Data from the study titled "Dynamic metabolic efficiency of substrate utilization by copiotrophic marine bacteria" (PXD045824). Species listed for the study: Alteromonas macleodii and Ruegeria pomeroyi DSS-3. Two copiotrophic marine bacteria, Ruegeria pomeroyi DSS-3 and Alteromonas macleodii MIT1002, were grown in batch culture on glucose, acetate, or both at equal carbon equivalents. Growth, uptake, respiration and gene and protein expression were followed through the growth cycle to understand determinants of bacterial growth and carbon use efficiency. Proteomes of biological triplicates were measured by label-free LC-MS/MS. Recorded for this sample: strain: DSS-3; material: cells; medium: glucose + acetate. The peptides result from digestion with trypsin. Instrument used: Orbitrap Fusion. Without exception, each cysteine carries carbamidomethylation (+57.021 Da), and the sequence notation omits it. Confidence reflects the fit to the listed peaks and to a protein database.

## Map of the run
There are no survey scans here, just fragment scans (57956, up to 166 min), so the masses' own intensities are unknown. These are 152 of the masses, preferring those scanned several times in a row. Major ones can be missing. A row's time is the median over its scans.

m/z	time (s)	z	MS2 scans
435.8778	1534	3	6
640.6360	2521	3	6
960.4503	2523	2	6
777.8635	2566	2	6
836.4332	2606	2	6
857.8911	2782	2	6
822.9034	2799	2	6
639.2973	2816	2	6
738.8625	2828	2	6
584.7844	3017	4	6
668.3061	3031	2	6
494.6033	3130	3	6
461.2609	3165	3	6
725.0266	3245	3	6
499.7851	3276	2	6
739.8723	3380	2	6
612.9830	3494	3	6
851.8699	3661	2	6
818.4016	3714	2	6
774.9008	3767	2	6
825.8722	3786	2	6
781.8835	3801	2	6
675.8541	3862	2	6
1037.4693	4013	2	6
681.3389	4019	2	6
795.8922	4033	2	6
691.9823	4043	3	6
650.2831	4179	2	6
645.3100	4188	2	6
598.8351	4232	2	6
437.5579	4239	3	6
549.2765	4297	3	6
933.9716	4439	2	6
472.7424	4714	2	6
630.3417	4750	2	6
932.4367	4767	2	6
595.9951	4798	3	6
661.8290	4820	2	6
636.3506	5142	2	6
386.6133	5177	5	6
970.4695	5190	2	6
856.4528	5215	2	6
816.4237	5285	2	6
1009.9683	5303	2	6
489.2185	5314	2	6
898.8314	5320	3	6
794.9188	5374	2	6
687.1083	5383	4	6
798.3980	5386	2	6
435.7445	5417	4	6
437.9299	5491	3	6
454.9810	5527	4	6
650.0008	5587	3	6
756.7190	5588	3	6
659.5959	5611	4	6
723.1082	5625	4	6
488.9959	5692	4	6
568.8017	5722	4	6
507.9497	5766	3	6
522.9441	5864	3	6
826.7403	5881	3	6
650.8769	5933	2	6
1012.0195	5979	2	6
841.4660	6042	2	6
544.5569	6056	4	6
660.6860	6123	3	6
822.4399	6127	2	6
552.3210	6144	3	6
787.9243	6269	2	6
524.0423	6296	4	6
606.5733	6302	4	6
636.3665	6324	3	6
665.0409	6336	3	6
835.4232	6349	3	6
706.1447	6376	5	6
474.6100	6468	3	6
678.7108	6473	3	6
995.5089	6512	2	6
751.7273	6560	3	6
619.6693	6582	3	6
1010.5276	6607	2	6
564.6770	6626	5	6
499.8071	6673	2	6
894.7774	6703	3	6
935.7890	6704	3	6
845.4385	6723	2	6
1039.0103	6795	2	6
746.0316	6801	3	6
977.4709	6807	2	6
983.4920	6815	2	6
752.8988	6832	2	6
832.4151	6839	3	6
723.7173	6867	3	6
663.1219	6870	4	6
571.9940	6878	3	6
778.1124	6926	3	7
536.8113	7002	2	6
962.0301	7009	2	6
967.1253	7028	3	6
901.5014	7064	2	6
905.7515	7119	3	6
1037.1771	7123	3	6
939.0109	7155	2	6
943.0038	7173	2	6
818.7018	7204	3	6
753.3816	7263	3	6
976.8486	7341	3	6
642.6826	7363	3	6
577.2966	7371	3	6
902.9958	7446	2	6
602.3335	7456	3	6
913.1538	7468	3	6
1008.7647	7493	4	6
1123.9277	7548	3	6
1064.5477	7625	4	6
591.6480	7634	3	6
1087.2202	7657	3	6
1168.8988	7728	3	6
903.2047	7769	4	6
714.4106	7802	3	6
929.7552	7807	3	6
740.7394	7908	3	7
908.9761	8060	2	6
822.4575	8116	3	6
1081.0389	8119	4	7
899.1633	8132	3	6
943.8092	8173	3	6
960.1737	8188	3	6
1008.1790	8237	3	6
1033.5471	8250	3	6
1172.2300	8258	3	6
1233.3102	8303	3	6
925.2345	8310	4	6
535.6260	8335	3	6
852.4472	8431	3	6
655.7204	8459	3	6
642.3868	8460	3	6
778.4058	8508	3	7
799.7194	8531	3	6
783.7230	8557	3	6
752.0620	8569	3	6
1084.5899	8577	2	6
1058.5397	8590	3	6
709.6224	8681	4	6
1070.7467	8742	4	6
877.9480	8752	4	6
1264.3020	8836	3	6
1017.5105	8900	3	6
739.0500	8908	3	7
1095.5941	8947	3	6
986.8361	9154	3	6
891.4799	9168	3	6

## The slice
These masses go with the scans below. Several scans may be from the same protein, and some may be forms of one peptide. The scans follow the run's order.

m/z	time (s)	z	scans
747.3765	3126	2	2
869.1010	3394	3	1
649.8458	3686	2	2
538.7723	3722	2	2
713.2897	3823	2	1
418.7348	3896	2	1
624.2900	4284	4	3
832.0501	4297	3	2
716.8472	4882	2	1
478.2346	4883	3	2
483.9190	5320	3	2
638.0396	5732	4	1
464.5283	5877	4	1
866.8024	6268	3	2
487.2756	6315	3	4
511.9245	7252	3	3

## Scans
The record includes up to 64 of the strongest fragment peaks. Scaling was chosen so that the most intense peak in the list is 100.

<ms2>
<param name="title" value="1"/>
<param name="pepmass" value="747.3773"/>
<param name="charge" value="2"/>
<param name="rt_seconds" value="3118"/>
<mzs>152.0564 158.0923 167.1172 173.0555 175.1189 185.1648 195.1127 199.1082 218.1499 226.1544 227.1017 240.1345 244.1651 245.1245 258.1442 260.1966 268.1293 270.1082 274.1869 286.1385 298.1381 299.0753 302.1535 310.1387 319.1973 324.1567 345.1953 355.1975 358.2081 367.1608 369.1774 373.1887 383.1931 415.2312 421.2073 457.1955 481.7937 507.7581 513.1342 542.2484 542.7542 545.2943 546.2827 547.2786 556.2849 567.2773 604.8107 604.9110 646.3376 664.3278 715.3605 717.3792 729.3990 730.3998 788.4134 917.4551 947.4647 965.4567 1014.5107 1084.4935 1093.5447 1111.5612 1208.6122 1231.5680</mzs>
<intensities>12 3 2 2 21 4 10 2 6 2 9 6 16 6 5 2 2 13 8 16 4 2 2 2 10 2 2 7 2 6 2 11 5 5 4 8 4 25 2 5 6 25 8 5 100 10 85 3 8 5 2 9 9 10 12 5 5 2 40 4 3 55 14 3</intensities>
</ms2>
Assignment: GDLPPPEAATPETAK (confidence 99%)
Protein: Acetyl-coenzyme A carboxylase carboxyl transferase subunit beta (accD, Q5LLV4)
Marked peaks:
218.1499 y2 +AK
319.1973 y3 +T
545.2943 y5 +PE
646.3376 y6 +T
717.3792 y7 +A
788.4134 y8 +A
917.4551 y9 +E
1014.5107 y10 +P
507.7581 y10^2
1111.5612 y11 +P
556.2849 y11^2
1208.6122 y12 +P
604.8107 y12^2
173.0555 b2 +GD
286.1385 b3 +L
383.1931 b4 +P
1093.5447 y11-H2O
547.2786 y11-H2O^2
268.1293 b3-H2O
258.1442 a3
355.1975 a4
167.1172 internal PP-CO
195.1127 internal PP
199.1082 internal TP
227.1017 internal PE
298.1381 internal PEA
324.1567 internal PPE
369.1774 internal PEAA
421.2073 internal PPPE
567.2773 internal PPEAAT

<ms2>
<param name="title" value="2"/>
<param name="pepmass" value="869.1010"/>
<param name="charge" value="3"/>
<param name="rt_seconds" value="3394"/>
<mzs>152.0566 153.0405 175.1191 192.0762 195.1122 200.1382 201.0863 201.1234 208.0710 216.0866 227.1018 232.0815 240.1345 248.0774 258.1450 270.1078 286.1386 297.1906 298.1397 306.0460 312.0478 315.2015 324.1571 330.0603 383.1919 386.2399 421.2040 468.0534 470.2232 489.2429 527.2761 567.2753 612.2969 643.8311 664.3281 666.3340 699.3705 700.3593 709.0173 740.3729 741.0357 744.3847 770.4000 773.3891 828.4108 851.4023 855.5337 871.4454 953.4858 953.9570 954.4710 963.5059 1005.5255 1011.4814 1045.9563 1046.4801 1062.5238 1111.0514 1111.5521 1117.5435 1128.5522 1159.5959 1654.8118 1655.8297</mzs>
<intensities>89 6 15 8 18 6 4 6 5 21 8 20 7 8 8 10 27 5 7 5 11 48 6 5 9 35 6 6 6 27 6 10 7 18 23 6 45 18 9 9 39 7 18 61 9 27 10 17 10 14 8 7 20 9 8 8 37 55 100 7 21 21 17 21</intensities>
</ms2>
Assignment: GDLPPPEAATPETAKEQTAPSEAPAK picked at isotope +2 (confidence 90%)
Protein: Acetyl-coenzyme A carboxylase carboxyl transferase subunit beta (accD, Q5LLV4)
Marked peaks:
315.2015 y3 +PAK
386.2399 y4 +A
258.1450 y5^2 +E
699.3705 y7 +PS
770.4000 y8 +A
871.4454 y9 +T
1128.5522 y11 +EQ
1654.8118 y16
1062.5238 y21^2
1111.0514 y22^2 +P
773.3891 y23^3 +P
286.1386 b3 +GDL
383.1919 b4 +P
200.1382 y2-H2O
201.1234 y2-NH3
297.1906 y3-H2O
240.1345 internal APA
298.1397 internal PEA
324.1571 internal PPE
421.2040 internal PPPE
470.2232 internal PEAAT
567.2753 internal PPEAAT
1111.5521 y22^2 iso1

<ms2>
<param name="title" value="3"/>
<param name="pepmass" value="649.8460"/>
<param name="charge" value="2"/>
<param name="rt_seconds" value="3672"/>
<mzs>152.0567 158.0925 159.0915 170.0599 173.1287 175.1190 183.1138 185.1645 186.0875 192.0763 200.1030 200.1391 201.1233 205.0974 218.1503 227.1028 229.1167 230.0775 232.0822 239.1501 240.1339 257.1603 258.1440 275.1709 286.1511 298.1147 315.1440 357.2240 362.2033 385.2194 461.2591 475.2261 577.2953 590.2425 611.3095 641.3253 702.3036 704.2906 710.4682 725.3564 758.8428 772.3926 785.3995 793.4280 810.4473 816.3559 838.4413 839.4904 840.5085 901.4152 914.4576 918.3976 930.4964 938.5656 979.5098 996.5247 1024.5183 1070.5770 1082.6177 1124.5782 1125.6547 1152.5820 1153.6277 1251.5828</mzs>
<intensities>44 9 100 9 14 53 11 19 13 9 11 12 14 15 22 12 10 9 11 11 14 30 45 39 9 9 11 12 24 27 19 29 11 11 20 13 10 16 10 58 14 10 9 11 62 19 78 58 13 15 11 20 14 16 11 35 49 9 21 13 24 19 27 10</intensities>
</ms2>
Assignment: REVPENLWQK (confidence 99%)
Protein: Acetyl-coenzyme A carboxylase carboxyl transferase subunit beta (accD, Q5LLV4)
Marked peaks:
275.1709 y2 +QK
286.1511 b2 +RE
385.2194 b3 +V
611.3095 b5 +PE
725.3564 b6 +N
838.4413 b7 +L
1024.5183 b8 +W
1152.5820 b9 +Q
257.1603 y2-H2O
258.1440 y2-NH3
996.5247 y8-NH3
1124.5782 y9-H2O
357.2240 a3
810.4473 a7
641.3253 p-NH3^2
159.0915 imm. W

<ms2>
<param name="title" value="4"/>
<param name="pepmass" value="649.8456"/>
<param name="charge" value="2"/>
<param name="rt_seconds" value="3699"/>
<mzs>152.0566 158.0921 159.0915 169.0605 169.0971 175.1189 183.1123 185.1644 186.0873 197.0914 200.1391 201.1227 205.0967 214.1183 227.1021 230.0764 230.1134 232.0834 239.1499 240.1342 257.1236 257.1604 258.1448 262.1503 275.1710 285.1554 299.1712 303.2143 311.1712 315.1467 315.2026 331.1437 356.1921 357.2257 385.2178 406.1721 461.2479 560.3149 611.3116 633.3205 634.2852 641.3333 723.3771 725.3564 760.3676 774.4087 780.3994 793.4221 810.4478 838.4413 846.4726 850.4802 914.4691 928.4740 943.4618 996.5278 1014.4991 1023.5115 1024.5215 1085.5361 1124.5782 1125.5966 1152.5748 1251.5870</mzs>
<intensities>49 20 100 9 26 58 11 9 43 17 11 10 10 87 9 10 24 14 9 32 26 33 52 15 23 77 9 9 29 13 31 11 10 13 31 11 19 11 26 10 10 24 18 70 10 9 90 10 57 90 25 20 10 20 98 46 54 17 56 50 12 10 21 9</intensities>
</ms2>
The same precursor as scan 3 and at about the same time. Recurring here: that scan's b3, b5, b6, b7, b8, b9 and y2.
Assignment: REVPENLWQK (confidence 99%)
Protein: Acetyl-coenzyme A carboxylase carboxyl transferase subunit beta (accD, Q5LLV4)
Marked peaks:
275.1710 y2 +QK
461.2479 y3 +W
914.4691 y7
385.2178 b3 +REV
611.3116 b5 +PE
725.3564 b6 +N
838.4413 b7 +L
1024.5215 b8 +W
1152.5748 b9 +Q
257.1604 y2-H2O
258.1448 y2-NH3
1124.5782 y9-H2O
357.2257 a3
810.4478 a7
996.5278 a8
641.3333 p-NH3^2
159.0915 imm. W

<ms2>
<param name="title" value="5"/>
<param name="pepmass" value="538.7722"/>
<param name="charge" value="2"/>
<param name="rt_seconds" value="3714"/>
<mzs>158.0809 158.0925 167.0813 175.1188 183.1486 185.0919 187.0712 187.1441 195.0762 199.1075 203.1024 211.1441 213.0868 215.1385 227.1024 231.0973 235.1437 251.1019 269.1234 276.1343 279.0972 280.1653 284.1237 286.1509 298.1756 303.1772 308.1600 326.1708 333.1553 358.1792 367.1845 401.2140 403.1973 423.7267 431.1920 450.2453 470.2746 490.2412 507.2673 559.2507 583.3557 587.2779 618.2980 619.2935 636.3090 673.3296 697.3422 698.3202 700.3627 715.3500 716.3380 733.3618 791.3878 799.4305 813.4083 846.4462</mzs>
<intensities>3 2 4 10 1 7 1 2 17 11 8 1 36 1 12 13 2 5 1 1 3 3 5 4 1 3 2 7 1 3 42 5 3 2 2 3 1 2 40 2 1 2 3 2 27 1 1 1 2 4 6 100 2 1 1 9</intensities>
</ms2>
Assignment: ETLPEGFQR (confidence 99%)
Protein: Acetyl-coenzyme A carboxylase carboxyl transferase subunit beta (accD, Q5LLV4)
Marked peaks:
175.1188 y1 +R
303.1772 y2 +Q
450.2453 y3 +F
507.2673 y4 +G
636.3090 y5 +E
733.3618 y6 +P
367.1845 y6^2
846.4462 y7 +L
423.7267 y7^2
231.0973 b2 +ET
158.0925 y1-NH3
286.1509 y2-NH3
490.2412 y4-NH3
618.2980 y5-H2O
715.3500 y6-H2O
716.3380 y6-NH3
358.1792 y6-H2O^2
213.0868 b2-H2O
326.1708 b3-H2O
203.1024 a2
183.1486 internal LP-CO
187.0712 internal EG
187.1441 internal TL-CO
199.1075 internal PE-CO
211.1441 internal LP
215.1385 internal TL
227.1024 internal PE
276.1343 internal FQ
284.1237 internal PEG
333.1553 internal GFQ
431.1920 internal PEGF
559.2507 internal PEGFQ

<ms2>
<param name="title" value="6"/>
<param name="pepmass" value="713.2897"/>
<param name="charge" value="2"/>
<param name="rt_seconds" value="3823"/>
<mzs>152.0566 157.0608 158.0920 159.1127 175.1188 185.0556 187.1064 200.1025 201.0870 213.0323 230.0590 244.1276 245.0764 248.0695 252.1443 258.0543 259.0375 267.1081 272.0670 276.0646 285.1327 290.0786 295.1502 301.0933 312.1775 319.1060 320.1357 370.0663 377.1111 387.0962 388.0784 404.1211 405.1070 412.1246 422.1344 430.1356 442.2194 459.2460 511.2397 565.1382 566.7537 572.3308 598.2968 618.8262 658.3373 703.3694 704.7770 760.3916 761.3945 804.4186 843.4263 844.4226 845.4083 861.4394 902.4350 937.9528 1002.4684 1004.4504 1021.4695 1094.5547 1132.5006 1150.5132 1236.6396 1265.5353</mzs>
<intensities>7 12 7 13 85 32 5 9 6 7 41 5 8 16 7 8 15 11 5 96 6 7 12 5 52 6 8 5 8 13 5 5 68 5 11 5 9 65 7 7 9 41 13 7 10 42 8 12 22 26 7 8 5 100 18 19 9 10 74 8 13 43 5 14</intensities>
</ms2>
Assignment: CDECGTMLFHR (confidence 99%)
Protein: Acetyl-coenzyme A carboxylase carboxyl transferase subunit beta (accD, Q5LLV4)
Marked peaks:
175.1188 y1 +R
312.1775 y2 +H
459.2460 y3 +F
572.3308 y4 +L
703.3694 y5 +M
804.4186 y6 +T
861.4394 y7 +G
1021.4695 y8 +C
511.2397 y8^2
1150.5132 y9 +E
1265.5353 y10 +D
276.0646 b2 +CD
405.1070 b3 +E
565.1382 b4 +C
158.0920 y1-NH3
295.1502 y2-NH3
442.2194 y3-NH3
843.4263 y7-H2O
1004.4504 y8-NH3
1132.5006 y9-H2O
566.7537 y9-H2O^2
258.0543 b2-H2O
387.0962 b3-H2O
248.0695 a2
377.1111 a3
704.7770 p-NH3^2
245.0764 internal DE
285.1327 internal FH
290.0786 internal EC
319.1060 internal CGT

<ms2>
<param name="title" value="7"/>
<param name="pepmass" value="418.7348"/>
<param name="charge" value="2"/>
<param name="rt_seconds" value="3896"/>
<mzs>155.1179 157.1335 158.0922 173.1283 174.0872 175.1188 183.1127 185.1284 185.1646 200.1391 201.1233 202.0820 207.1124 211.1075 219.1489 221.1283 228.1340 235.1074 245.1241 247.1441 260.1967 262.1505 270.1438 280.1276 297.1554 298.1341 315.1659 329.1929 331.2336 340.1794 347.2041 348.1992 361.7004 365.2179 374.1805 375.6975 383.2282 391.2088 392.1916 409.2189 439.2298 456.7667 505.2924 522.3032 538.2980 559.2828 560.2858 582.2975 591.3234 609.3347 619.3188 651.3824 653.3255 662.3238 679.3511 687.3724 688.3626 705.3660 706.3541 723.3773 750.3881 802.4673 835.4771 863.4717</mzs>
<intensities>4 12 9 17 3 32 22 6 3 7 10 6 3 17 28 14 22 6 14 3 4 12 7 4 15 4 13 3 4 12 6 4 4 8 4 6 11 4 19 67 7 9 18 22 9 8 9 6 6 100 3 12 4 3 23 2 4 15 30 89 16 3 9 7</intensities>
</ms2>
Assignment: INSIFSR (confidence 99%)
Protein: Acetyl-coenzyme A carboxylase carboxyl transferase subunit beta (accD, Q5LLV4)
Marked peaks:
175.1188 y1 +R
262.1505 y2 +S
409.2189 y3 +F
522.3032 y4 +I
609.3347 y5 +S
723.3773 y6 +N
228.1340 b2 +IN
315.1659 b3 +S
158.0922 y1-NH3
245.1241 y2-NH3
391.2088 y3-H2O
392.1916 y3-NH3
591.3234 y5-H2O
705.3660 y6-H2O
706.3541 y6-NH3
211.1075 b2-NH3
297.1554 b3-H2O
200.1391 a2
173.1283 internal SI-CO
174.0872 internal NS-CO
183.1127 internal SI-H2O
201.1233 internal SI
202.0820 internal NS
207.1124 internal FS-CO
235.1074 internal FS

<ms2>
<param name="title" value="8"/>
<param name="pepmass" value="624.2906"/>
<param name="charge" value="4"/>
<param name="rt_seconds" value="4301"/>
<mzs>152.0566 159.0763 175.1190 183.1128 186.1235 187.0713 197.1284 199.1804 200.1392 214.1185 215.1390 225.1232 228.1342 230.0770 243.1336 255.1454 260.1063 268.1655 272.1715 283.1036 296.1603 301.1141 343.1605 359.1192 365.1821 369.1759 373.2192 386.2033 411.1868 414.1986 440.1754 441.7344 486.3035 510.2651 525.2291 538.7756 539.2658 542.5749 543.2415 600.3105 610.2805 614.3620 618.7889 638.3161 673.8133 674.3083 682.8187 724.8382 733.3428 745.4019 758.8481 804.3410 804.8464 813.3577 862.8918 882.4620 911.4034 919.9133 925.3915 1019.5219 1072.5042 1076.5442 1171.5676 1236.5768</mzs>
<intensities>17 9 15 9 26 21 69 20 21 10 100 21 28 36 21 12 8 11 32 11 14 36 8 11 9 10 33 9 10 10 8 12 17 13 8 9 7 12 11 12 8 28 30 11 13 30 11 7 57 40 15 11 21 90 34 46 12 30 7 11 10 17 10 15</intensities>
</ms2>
Assignment: ELADNLNVCTQCGHHMQITPR (confidence 99%)
Protein: Acetyl-coenzyme A carboxylase carboxyl transferase subunit beta (accD, Q5LLV4)
Marked peaks:
175.1190 y1 +R
272.1715 y2 +P
373.2192 y3 +T
486.3035 y4 +I
614.3620 y5 +Q
745.4019 y6 +M
882.4620 y7 +H
441.7344 y7^2
1019.5219 y8 +H
510.2651 y8^2
1076.5442 y9 +G
538.7756 y9^2
1236.5768 y10 +C
618.7889 y10^2
682.8187 y11^2 +Q
733.3428 y12^2 +T
813.3577 y13^2 +C
542.5749 y13^3
862.8918 y14^2 +V
919.9133 y15^2 +N
243.1336 b2 +EL
543.2415 b5 +ADN
255.1454 y2-NH3
610.2805 y10-NH3^2
673.8133 y11-H2O^2
674.3083 y11-NH3^2
804.8464 y13-NH3^2
911.4034 y15-NH3^2
225.1232 b2-H2O
296.1603 b3-H2O
411.1868 b4-H2O
525.2291 b5-H2O
638.3161 b6-H2O
215.1390 a2
159.0763 internal AD-CO
186.1235 internal NV-CO
187.0713 internal AD
200.1392 internal NL-CO
214.1185 internal NV
228.1342 internal NL
230.0770 internal DN
260.1063 internal VC
301.1141 internal ADN
343.1605 internal DNL
414.1986 internal LADN

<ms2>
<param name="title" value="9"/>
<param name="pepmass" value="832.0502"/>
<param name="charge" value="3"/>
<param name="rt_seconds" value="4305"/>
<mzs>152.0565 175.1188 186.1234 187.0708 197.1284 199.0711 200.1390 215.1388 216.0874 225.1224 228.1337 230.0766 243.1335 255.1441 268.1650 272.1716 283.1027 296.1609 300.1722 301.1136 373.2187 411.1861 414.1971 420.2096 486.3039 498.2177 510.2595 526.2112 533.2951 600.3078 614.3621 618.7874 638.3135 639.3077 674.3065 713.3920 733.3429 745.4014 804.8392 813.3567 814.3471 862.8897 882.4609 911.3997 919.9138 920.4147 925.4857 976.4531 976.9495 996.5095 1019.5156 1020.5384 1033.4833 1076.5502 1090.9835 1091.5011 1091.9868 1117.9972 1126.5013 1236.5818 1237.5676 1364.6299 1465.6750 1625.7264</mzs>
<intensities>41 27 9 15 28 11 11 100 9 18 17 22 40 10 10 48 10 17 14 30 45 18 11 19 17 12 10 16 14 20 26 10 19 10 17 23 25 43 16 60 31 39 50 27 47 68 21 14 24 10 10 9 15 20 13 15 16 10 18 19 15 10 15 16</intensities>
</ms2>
Same neutral mass as scan 8, in a different charge state and at about the same time. Recurring here: that scan's y8^2, y9, y10, y10^2, y12^2, y13^2, y14^2 and y15^2.
Assignment: ELADNLNVCTQCGHHMQITPR (confidence 99%)
Protein: Acetyl-coenzyme A carboxylase carboxyl transferase subunit beta (accD, Q5LLV4)
Marked peaks:
175.1188 y1 +R
272.1716 y2 +P
373.2187 y3 +T
486.3039 y4 +I
614.3621 y5 +Q
745.4014 y6 +M
882.4609 y7 +H
1019.5156 y8 +H
510.2595 y8^2
1076.5502 y9 +G
1236.5818 y10 +C
618.7874 y10^2
1364.6299 y11 +Q
1465.6750 y12 +T
733.3429 y12^2
813.3567 y13^2 +C
862.8897 y14^2 +V
919.9138 y15^2 +N
976.4531 y16^2 +L
1033.4833 y17^2 +N
1090.9835 y18^2 +D
1126.5013 y19^2 +A
243.1335 b2 +EL
255.1441 y2-NH3
674.3065 y11-NH3^2
804.8392 y13-NH3^2
911.3997 y15-NH3^2
1117.9972 y19-NH3^2
225.1224 b2-H2O
296.1609 b3-H2O
411.1861 b4-H2O
526.2112 b5-NH3
638.3135 b6-H2O
215.1388 a2
187.0708 internal AD
200.1390 internal NL-CO
228.1337 internal NL
230.0766 internal DN
301.1136 internal ADN
414.1971 internal LADN
920.4147 y15^2 iso1
976.9495 y16^2 iso1

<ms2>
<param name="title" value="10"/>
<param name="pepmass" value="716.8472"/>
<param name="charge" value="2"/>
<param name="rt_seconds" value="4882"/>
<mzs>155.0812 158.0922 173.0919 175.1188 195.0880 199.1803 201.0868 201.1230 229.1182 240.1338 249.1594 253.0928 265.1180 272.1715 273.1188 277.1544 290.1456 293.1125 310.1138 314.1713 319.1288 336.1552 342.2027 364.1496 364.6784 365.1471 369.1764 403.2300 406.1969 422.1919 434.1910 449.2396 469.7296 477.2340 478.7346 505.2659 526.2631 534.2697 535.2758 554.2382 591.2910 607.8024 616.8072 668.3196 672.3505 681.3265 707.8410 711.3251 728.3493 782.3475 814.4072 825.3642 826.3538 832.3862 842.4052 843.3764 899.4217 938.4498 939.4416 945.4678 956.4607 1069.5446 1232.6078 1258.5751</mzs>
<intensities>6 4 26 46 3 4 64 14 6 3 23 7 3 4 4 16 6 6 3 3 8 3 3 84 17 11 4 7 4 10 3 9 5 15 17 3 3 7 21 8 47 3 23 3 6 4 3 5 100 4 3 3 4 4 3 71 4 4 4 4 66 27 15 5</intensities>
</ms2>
Assignment: AEYLLDHGMLDR (confidence 99%)
Protein: Acetyl-coenzyme A carboxylase carboxyl transferase subunit beta (accD, Q5LLV4)
Marked peaks:
175.1188 y1 +R
290.1456 y2 +D
403.2300 y3 +L
534.2697 y4 +M
591.2910 y5 +G
728.3493 y6 +H
364.6784 y6^2
843.3764 y7 +D
422.1919 y7^2
956.4607 y8 +L
478.7346 y8^2
1069.5446 y9 +L
535.2758 y9^2
1232.6078 y10 +Y
616.8072 y10^2
681.3265 y11^2 +E
201.0868 b2 +AE
364.1496 b3 +Y
477.2340 b4 +L
842.4052 b7 +LDH
899.4217 b8 +G
1258.5751 b11 +MLD
158.0922 y1-NH3
273.1188 y2-NH3
711.3251 y6-NH3
825.3642 y7-H2O
826.3538 y7-NH3
938.4498 y8-H2O
939.4416 y8-NH3
469.7296 y8-H2O^2
607.8024 y10-H2O^2
173.0919 a2
336.1552 a3
449.2396 a4
814.4072 a7
707.8410 p-H2O^2
195.0880 internal HG
201.1230 internal LD-CO
229.1182 internal LD
249.1594 internal YL-CO
253.0928 internal DH
265.1180 internal EY-CO
277.1544 internal YL
293.1125 internal EY
310.1138 internal DHG
342.2027 internal LLD
406.1969 internal EYL
505.2659 internal YLLD

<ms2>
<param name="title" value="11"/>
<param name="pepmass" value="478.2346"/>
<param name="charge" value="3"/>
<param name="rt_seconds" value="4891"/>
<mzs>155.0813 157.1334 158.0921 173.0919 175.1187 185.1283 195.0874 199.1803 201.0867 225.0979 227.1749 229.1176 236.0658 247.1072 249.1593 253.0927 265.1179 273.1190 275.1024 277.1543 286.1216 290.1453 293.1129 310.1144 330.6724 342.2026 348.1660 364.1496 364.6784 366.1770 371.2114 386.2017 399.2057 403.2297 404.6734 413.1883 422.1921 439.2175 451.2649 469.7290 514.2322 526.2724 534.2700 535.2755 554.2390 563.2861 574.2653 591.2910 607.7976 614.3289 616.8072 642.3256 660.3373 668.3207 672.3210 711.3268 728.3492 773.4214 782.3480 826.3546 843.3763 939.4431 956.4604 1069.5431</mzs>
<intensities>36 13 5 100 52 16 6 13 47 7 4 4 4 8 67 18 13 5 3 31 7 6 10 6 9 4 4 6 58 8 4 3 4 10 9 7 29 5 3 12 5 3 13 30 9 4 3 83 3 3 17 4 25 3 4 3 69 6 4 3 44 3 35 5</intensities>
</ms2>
Same neutral mass as scan 10, in a different charge state and at about the same time. Shared peaks include that scan's y6, y6^2, y7, y7^2, y8, y9, y9^2 and y10^2.
Assignment: AEYLLDHGMLDR (confidence 99%)
Protein: Acetyl-coenzyme A carboxylase carboxyl transferase subunit beta (accD, Q5LLV4)
Marked peaks:
175.1187 y1 +R
290.1453 y2 +D
403.2297 y3 +L
534.2700 y4 +M
591.2910 y5 +G
728.3492 y6 +H
364.6784 y6^2
843.3763 y7 +D
422.1921 y7^2
956.4604 y8 +L
1069.5431 y9 +L
535.2755 y9^2
616.8072 y10^2 +Y
201.0867 b2 +AE
364.1496 b3 +Y
158.0921 y1-NH3
273.1190 y2-NH3
386.2017 y3-NH3
574.2653 y5-NH3
711.3268 y6-NH3
826.3546 y7-NH3
413.1883 y7-H2O^2
469.7290 y8-H2O^2
526.2724 y9-H2O^2
607.7976 y10-H2O^2
672.3210 y11-H2O^2
173.0919 a2
195.0874 internal HG
199.1803 internal LL-CO
225.0979 internal DH-CO
227.1749 internal LL
229.1176 internal LD
249.1593 internal YL-CO
253.0927 internal DH
265.1179 internal EY-CO
275.1024 internal EY-H2O
277.1543 internal YL
293.1129 internal EY
310.1144 internal DHG
342.2026 internal LLD
366.1770 internal LDH

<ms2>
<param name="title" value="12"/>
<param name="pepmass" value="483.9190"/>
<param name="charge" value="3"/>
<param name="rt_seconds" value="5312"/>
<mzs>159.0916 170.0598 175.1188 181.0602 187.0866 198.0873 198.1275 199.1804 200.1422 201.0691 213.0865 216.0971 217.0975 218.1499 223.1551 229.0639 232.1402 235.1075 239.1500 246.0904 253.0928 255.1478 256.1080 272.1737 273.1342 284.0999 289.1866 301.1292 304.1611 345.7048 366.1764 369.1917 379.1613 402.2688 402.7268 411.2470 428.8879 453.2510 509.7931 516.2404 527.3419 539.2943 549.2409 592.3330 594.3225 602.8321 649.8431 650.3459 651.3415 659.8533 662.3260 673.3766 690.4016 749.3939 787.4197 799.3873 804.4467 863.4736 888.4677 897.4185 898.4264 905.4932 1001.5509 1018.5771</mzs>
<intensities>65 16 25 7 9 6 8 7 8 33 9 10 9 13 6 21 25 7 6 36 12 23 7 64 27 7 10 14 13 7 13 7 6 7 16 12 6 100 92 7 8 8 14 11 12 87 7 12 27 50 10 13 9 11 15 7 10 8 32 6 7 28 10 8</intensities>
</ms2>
Assignment: MNWITNYVRPR (confidence 99%)
Protein: Acetyl-coenzyme A carboxylase carboxyl transferase subunit beta (accD, Q5LLV4)
Marked peaks:
175.1188 y1 +R
272.1737 y2 +P
527.3419 y4 +VR
690.4016 y5 +Y
345.7048 y5^2
804.4467 y6 +N
402.7268 y6^2
905.4932 y7 +T
453.2510 y7^2
1018.5771 y8 +I
509.7931 y8^2
602.8321 y9^2 +W
659.8533 y10^2 +N
246.0904 b2 +MN
255.1478 y2-NH3
411.2470 y3-NH3
673.3766 y5-NH3
787.4197 y6-NH3
888.4677 y7-NH3
1001.5509 y8-NH3
594.3225 y9-NH3^2
651.3415 y10-NH3^2
229.0639 b2-NH3
198.0873 internal TN-H2O
216.0971 internal TN
273.1342 internal NW-CO
301.1292 internal NW
379.1613 internal TNY
159.0916 imm. W

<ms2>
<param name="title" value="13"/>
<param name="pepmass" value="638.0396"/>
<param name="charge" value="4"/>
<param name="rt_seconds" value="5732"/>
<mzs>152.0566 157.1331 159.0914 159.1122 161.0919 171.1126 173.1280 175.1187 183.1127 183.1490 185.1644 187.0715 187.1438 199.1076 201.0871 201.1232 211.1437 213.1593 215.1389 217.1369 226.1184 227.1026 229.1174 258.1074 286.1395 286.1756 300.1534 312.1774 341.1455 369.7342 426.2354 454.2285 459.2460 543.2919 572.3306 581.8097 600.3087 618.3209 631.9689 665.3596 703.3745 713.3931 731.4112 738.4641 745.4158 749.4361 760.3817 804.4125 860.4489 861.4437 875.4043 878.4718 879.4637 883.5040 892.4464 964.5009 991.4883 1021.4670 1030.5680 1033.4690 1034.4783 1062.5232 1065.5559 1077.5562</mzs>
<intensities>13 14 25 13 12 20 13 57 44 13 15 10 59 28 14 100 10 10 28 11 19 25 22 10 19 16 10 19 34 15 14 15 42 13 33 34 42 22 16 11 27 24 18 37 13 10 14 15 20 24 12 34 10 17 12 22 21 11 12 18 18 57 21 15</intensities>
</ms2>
Against scan 6, this peptide measures about 1123.56 Da heavier. The peaks in common include that scan's y1, y2, y3, y4, y5, y6, y7 and y8.
Assignment: EVPENLWQKCDECGTMLFHR (confidence 90%)
Protein: Acetyl-coenzyme A carboxylase carboxyl transferase subunit beta (accD, Q5LLV4)
Marked peaks:
175.1187 y1 +R
312.1774 y2 +H
459.2460 y3 +F
572.3306 y4 +L
703.3745 y5 +M
804.4125 y6 +T
861.4437 y7 +G
1021.4670 y8 +C
229.1174 b2 +EV
201.1232 a2
341.1455 internal PEN
454.2285 internal PENL
159.0914 imm. W

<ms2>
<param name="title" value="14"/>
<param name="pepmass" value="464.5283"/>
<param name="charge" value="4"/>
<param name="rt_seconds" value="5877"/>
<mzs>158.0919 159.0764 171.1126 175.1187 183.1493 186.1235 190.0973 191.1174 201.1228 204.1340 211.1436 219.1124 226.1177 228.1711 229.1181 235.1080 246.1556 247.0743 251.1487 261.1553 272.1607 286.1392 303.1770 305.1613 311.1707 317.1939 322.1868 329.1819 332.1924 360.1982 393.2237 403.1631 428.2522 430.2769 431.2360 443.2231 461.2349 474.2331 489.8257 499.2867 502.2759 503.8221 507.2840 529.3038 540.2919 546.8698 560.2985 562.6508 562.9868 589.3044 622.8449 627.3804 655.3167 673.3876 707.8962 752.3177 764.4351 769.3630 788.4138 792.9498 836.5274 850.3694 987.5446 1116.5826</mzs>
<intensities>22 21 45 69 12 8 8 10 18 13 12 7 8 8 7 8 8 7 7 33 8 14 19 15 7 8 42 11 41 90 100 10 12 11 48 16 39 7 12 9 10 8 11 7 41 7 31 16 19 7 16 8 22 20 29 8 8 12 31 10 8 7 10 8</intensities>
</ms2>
Assignment: AVDLKRPLILFSAAGGAR (confidence 99%)
Protein: Acetyl-coenzyme A carboxylase carboxyl transferase subunit beta (accD, Q5LLV4)
Marked peaks:
175.1187 y1 +R
246.1556 y2 +A
303.1770 y3 +G
360.1982 y4 +G
431.2360 y5 +A
502.2759 y6 +A
589.3044 y7 +S
171.1126 b2 +AV
286.1392 b3 +D
503.8221 b9^2
158.0919 y1-NH3
Further peaks fit a co-eluting peptide: VKDMFNDFAFR/3 at m/z 463.89, with b2 228.1711, y2 322.1868, y3 393.2237, y4 540.2919, y5 655.3167, y6 769.3630, b7 850.3694

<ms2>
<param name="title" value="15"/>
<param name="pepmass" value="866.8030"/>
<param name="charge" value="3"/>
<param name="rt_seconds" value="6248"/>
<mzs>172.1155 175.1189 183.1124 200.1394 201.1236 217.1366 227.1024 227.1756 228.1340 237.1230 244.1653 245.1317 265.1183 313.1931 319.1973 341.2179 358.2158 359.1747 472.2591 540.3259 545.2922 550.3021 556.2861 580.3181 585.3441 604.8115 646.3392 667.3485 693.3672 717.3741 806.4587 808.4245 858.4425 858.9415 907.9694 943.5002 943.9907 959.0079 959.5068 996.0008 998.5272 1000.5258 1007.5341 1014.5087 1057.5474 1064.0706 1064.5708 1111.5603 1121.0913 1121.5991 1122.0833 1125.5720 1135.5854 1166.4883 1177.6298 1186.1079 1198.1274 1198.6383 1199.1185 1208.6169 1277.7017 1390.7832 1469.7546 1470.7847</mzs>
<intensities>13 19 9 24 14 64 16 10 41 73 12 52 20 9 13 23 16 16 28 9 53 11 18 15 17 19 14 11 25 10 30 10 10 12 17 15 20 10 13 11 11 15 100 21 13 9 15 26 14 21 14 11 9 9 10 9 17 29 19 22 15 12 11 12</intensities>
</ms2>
Relative to scan 1, this peptide measures about 1104.65 Da heavier. Recurring here: that scan's y5, y6, y7, y10, y11, y11^2, y12 and y12^2. Moved by the same mass: that scan's b2 to 1277.7017 (b12 here), b3 to 1390.7832 (b13 here).
Assignment: MLLNLPPAVRGDLPPPEAATPETAK (confidence 99%)
Protein: Acetyl-coenzyme A carboxylase carboxyl transferase subunit beta (accD, Q5LLV4)
Marked peaks:
319.1973 y3 +TAK
545.2922 y5 +PE
646.3392 y6 +T
717.3741 y7 +A
1014.5087 y10 +PEA
1111.5603 y11 +P
556.2861 y11^2
1208.6169 y12 +P
604.8115 y12^2
959.0079 y19^2
1007.5341 y20^2 +P
1064.0706 y21^2 +L
1121.0913 y22^2 +N
1177.6298 y23^2 +L
245.1317 b2 +ML
358.2158 b3 +L
472.2591 b4 +N
585.3441 b5 +L
1277.7017 b12
1390.7832 b13 +L
200.1394 y2-H2O
201.1236 y2-NH3
998.5272 y20-H2O^2
217.1366 a2
227.1024 internal PE
227.1756 internal LL
228.1340 internal LN
341.2179 internal LLN
959.5068 y19^2 iso1
1064.5708 y21^2 iso1
1121.5991 y22^2 iso1

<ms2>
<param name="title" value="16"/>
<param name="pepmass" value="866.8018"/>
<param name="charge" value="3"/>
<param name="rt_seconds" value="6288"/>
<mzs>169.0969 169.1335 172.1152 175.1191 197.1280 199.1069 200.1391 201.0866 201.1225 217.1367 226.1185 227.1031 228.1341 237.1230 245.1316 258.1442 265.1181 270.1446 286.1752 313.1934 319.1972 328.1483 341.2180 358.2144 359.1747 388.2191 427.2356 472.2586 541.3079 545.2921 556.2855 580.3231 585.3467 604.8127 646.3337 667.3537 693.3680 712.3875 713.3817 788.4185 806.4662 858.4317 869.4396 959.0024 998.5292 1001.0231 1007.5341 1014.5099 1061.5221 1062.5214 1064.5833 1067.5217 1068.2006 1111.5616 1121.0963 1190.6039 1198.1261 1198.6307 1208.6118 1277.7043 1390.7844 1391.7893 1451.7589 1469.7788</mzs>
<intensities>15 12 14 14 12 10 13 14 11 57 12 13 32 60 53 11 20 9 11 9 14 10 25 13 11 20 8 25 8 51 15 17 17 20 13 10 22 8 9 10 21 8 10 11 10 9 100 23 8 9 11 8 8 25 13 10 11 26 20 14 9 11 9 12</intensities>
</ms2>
The same precursor as scan 15. Shared peaks include that scan's y10, y11, y11^2, y12, y12^2, y19^2, y20^2 and y22^2.
Assignment: MLLNLPPAVRGDLPPPEAATPETAK (confidence 99%)
Protein: Acetyl-coenzyme A carboxylase carboxyl transferase subunit beta (accD, Q5LLV4)
Marked peaks:
319.1972 y3 +TAK
545.2921 y5 +PE
646.3337 y6 +T
788.4185 y8 +AA
1014.5099 y10 +PE
1111.5616 y11 +P
556.2855 y11^2
1208.6118 y12 +P
604.8127 y12^2
959.0024 y19^2
1007.5341 y20^2 +P
1121.0963 y22^2 +NL
245.1316 b2 +ML
358.2144 b3 +L
472.2586 b4 +N
585.3467 b5 +L
1277.7043 b12
1390.7844 b13 +L
200.1391 y2-H2O
201.1225 y2-NH3
1190.6039 y12-H2O
998.5292 y20-H2O^2
217.1367 a2
169.0969 internal PA
199.1069 internal TP
201.0866 internal EA
227.1031 internal PE
228.1341 internal LN
270.1446 internal ATP
328.1483 internal TPE
341.2180 internal LLN
1391.7893 b13 iso1

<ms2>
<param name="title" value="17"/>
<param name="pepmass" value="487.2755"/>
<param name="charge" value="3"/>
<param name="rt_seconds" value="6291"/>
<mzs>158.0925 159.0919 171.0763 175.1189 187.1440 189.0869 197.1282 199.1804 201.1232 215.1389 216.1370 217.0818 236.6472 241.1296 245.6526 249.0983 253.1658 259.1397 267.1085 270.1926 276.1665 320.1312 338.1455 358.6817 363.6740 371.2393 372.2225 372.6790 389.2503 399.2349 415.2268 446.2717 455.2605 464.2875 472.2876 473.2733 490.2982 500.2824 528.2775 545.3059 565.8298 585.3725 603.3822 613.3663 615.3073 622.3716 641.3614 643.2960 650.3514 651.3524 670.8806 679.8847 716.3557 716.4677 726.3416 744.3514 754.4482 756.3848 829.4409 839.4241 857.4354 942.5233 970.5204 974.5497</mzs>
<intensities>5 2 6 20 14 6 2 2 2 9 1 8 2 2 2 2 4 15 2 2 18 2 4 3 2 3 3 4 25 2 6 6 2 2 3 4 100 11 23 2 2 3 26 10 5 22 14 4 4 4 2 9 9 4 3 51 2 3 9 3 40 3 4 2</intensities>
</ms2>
Assignment: TDLREELITLTR (confidence 99%)
Protein: Acetyl-coenzyme A carboxylase carboxyl transferase subunit beta (accD, Q5LLV4)
Marked peaks:
175.1189 y1 +R
276.1665 y2 +T
389.2503 y3 +L
490.2982 y4 +T
245.6526 y4^2
603.3822 y5 +I
716.4677 y6 +L
974.5497 y8 +EE
565.8298 y9^2 +R
622.3716 y10^2 +L
679.8847 y11^2 +D
217.0818 b2 +TD
615.3073 b5 +LRE
744.3514 b6 +E
372.6790 b6^2
857.4354 b7 +L
970.5204 b8 +I
158.0925 y1-NH3
259.1397 y2-NH3
371.2393 y3-H2O
372.2225 y3-NH3
472.2876 y4-H2O
473.2733 y4-NH3
236.6472 y4-H2O^2
585.3725 y5-H2O
613.3663 y10-H2O^2
670.8806 y11-H2O^2
726.3416 b6-H2O
363.6740 b6-H2O^2
839.4241 b7-H2O
189.0869 a2
716.3557 a6
829.4409 a7
942.5233 a8
187.1440 internal IT-CO
197.1282 internal IT-H2O
215.1389 internal IT
270.1926 internal LR
399.2349 internal LRE
528.2775 internal LREE

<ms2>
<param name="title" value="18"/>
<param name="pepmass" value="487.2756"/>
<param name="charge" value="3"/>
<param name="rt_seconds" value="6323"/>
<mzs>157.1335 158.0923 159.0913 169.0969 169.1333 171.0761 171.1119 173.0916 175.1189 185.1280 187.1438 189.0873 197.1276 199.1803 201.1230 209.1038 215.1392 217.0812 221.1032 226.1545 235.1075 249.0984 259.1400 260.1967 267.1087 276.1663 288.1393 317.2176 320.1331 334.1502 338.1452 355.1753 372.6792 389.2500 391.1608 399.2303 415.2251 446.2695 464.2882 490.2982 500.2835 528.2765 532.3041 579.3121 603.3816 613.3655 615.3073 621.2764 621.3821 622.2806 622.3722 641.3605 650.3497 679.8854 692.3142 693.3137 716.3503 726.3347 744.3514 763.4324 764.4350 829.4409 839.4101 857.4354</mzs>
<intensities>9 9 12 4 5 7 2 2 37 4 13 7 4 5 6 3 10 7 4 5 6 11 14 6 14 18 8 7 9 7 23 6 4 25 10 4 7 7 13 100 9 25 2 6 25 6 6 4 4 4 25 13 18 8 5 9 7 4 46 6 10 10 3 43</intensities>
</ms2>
The same precursor as scan 17. Shared peaks include that scan's b7, y1, y2, y3, y4, y5, y10^2 and y11^2.
Assignment: TDLREELITLTR (confidence 99%)
Protein: Acetyl-coenzyme A carboxylase carboxyl transferase subunit beta (accD, Q5LLV4)
Marked peaks:
175.1189 y1 +R
276.1663 y2 +T
389.2500 y3 +L
490.2982 y4 +T
603.3816 y5 +I
622.3722 y10^2
679.8854 y11^2 +D
217.0812 b2 +TD
615.3073 b5 +LRE
744.3514 b6 +E
372.6792 b6^2
857.4354 b7 +L
158.0923 y1-NH3
259.1400 y2-NH3
613.3655 y10-H2O^2
726.3347 b6-H2O
189.0873 a2
829.4409 a7
187.1438 internal IT-CO
197.1276 internal IT-H2O
215.1392 internal IT
528.2765 internal LREE

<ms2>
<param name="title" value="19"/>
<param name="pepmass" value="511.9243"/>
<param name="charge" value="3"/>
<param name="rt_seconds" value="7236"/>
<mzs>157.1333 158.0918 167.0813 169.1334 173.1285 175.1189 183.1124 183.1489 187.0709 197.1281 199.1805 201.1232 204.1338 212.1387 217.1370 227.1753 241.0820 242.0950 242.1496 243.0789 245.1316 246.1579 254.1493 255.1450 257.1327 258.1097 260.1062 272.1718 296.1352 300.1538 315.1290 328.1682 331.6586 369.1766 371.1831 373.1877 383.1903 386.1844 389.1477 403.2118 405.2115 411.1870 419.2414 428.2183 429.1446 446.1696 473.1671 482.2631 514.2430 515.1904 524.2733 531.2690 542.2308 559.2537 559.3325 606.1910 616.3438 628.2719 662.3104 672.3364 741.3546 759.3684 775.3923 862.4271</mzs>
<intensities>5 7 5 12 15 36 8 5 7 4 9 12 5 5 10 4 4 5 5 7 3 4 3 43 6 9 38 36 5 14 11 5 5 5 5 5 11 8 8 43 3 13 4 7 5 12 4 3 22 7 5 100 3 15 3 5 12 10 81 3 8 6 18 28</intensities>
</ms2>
Assignment: MQEGILSLMQMPR (confidence 99%)
Protein: Acetyl-coenzyme A carboxylase carboxyl transferase subunit beta (accD, Q5LLV4)
Marked peaks:
175.1189 y1 +R
272.1718 y2 +P
403.2118 y3 +M
531.2690 y4 +Q
662.3104 y5 +M
331.6586 y5^2
775.3923 y6 +L
862.4271 y7 +S
260.1062 b2 +MQ
389.1477 b3 +E
446.1696 b4 +G
559.2537 b5 +I
672.3364 b6 +L
759.3684 b7 +S
158.0918 y1-NH3
255.1450 y2-NH3
386.1844 y3-NH3
514.2430 y4-NH3
242.0950 b2-H2O
243.0789 b2-NH3
429.1446 b4-NH3
542.2308 b5-NH3
741.3546 b7-H2O
173.1285 internal LS-CO
183.1124 internal LS-H2O
187.0709 internal EG
199.1805 internal IL-CO
201.1232 internal LS
217.1370 internal LM-CO
227.1753 internal IL
245.1316 internal LM
258.1097 internal QE
300.1538 internal EGI
315.1290 internal QEG
373.1877 internal LMQ

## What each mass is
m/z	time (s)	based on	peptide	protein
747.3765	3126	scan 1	GDLPPPEAATPETAK	accD
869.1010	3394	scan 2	GDLPPPEAATPETAKEQTAPSEAPAK picked at isotope +2	accD
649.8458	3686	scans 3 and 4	REVPENLWQK	accD
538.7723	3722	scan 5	ETLPEGFQR	accD
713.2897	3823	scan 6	CDECGTMLFHR	accD
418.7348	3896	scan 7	INSIFSR	accD
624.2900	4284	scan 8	ELADNLNVCTQCGHHMQITPR	accD
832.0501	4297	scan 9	ELADNLNVCTQCGHHMQITPR	accD
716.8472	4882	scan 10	AEYLLDHGMLDR	accD
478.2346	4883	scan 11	AEYLLDHGMLDR	accD
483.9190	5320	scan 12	MNWITNYVRPR	accD
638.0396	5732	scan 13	EVPENLWQKCDECGTMLFHR	accD
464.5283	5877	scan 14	AVDLKRPLILFSAAGGAR	accD
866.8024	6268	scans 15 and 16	MLLNLPPAVRGDLPPPEAATPETAK	accD
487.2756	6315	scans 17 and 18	TDLREELITLTR	accD
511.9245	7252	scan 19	MQEGILSLMQMPR	accD

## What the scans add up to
- Scans 1, 2, 3, 4, 5, 6, 7, 8, 9, 10, 11, 12, 13, 14, 15, 16, 17, 18 and 19: 14 peptides of Acetyl-coenzyme A carboxylase carboxyl transferase subunit beta (accD, Q5LLV4). These scans cover residues 1-60, 151-181, 241-261 and 266-313 of its 314 residues.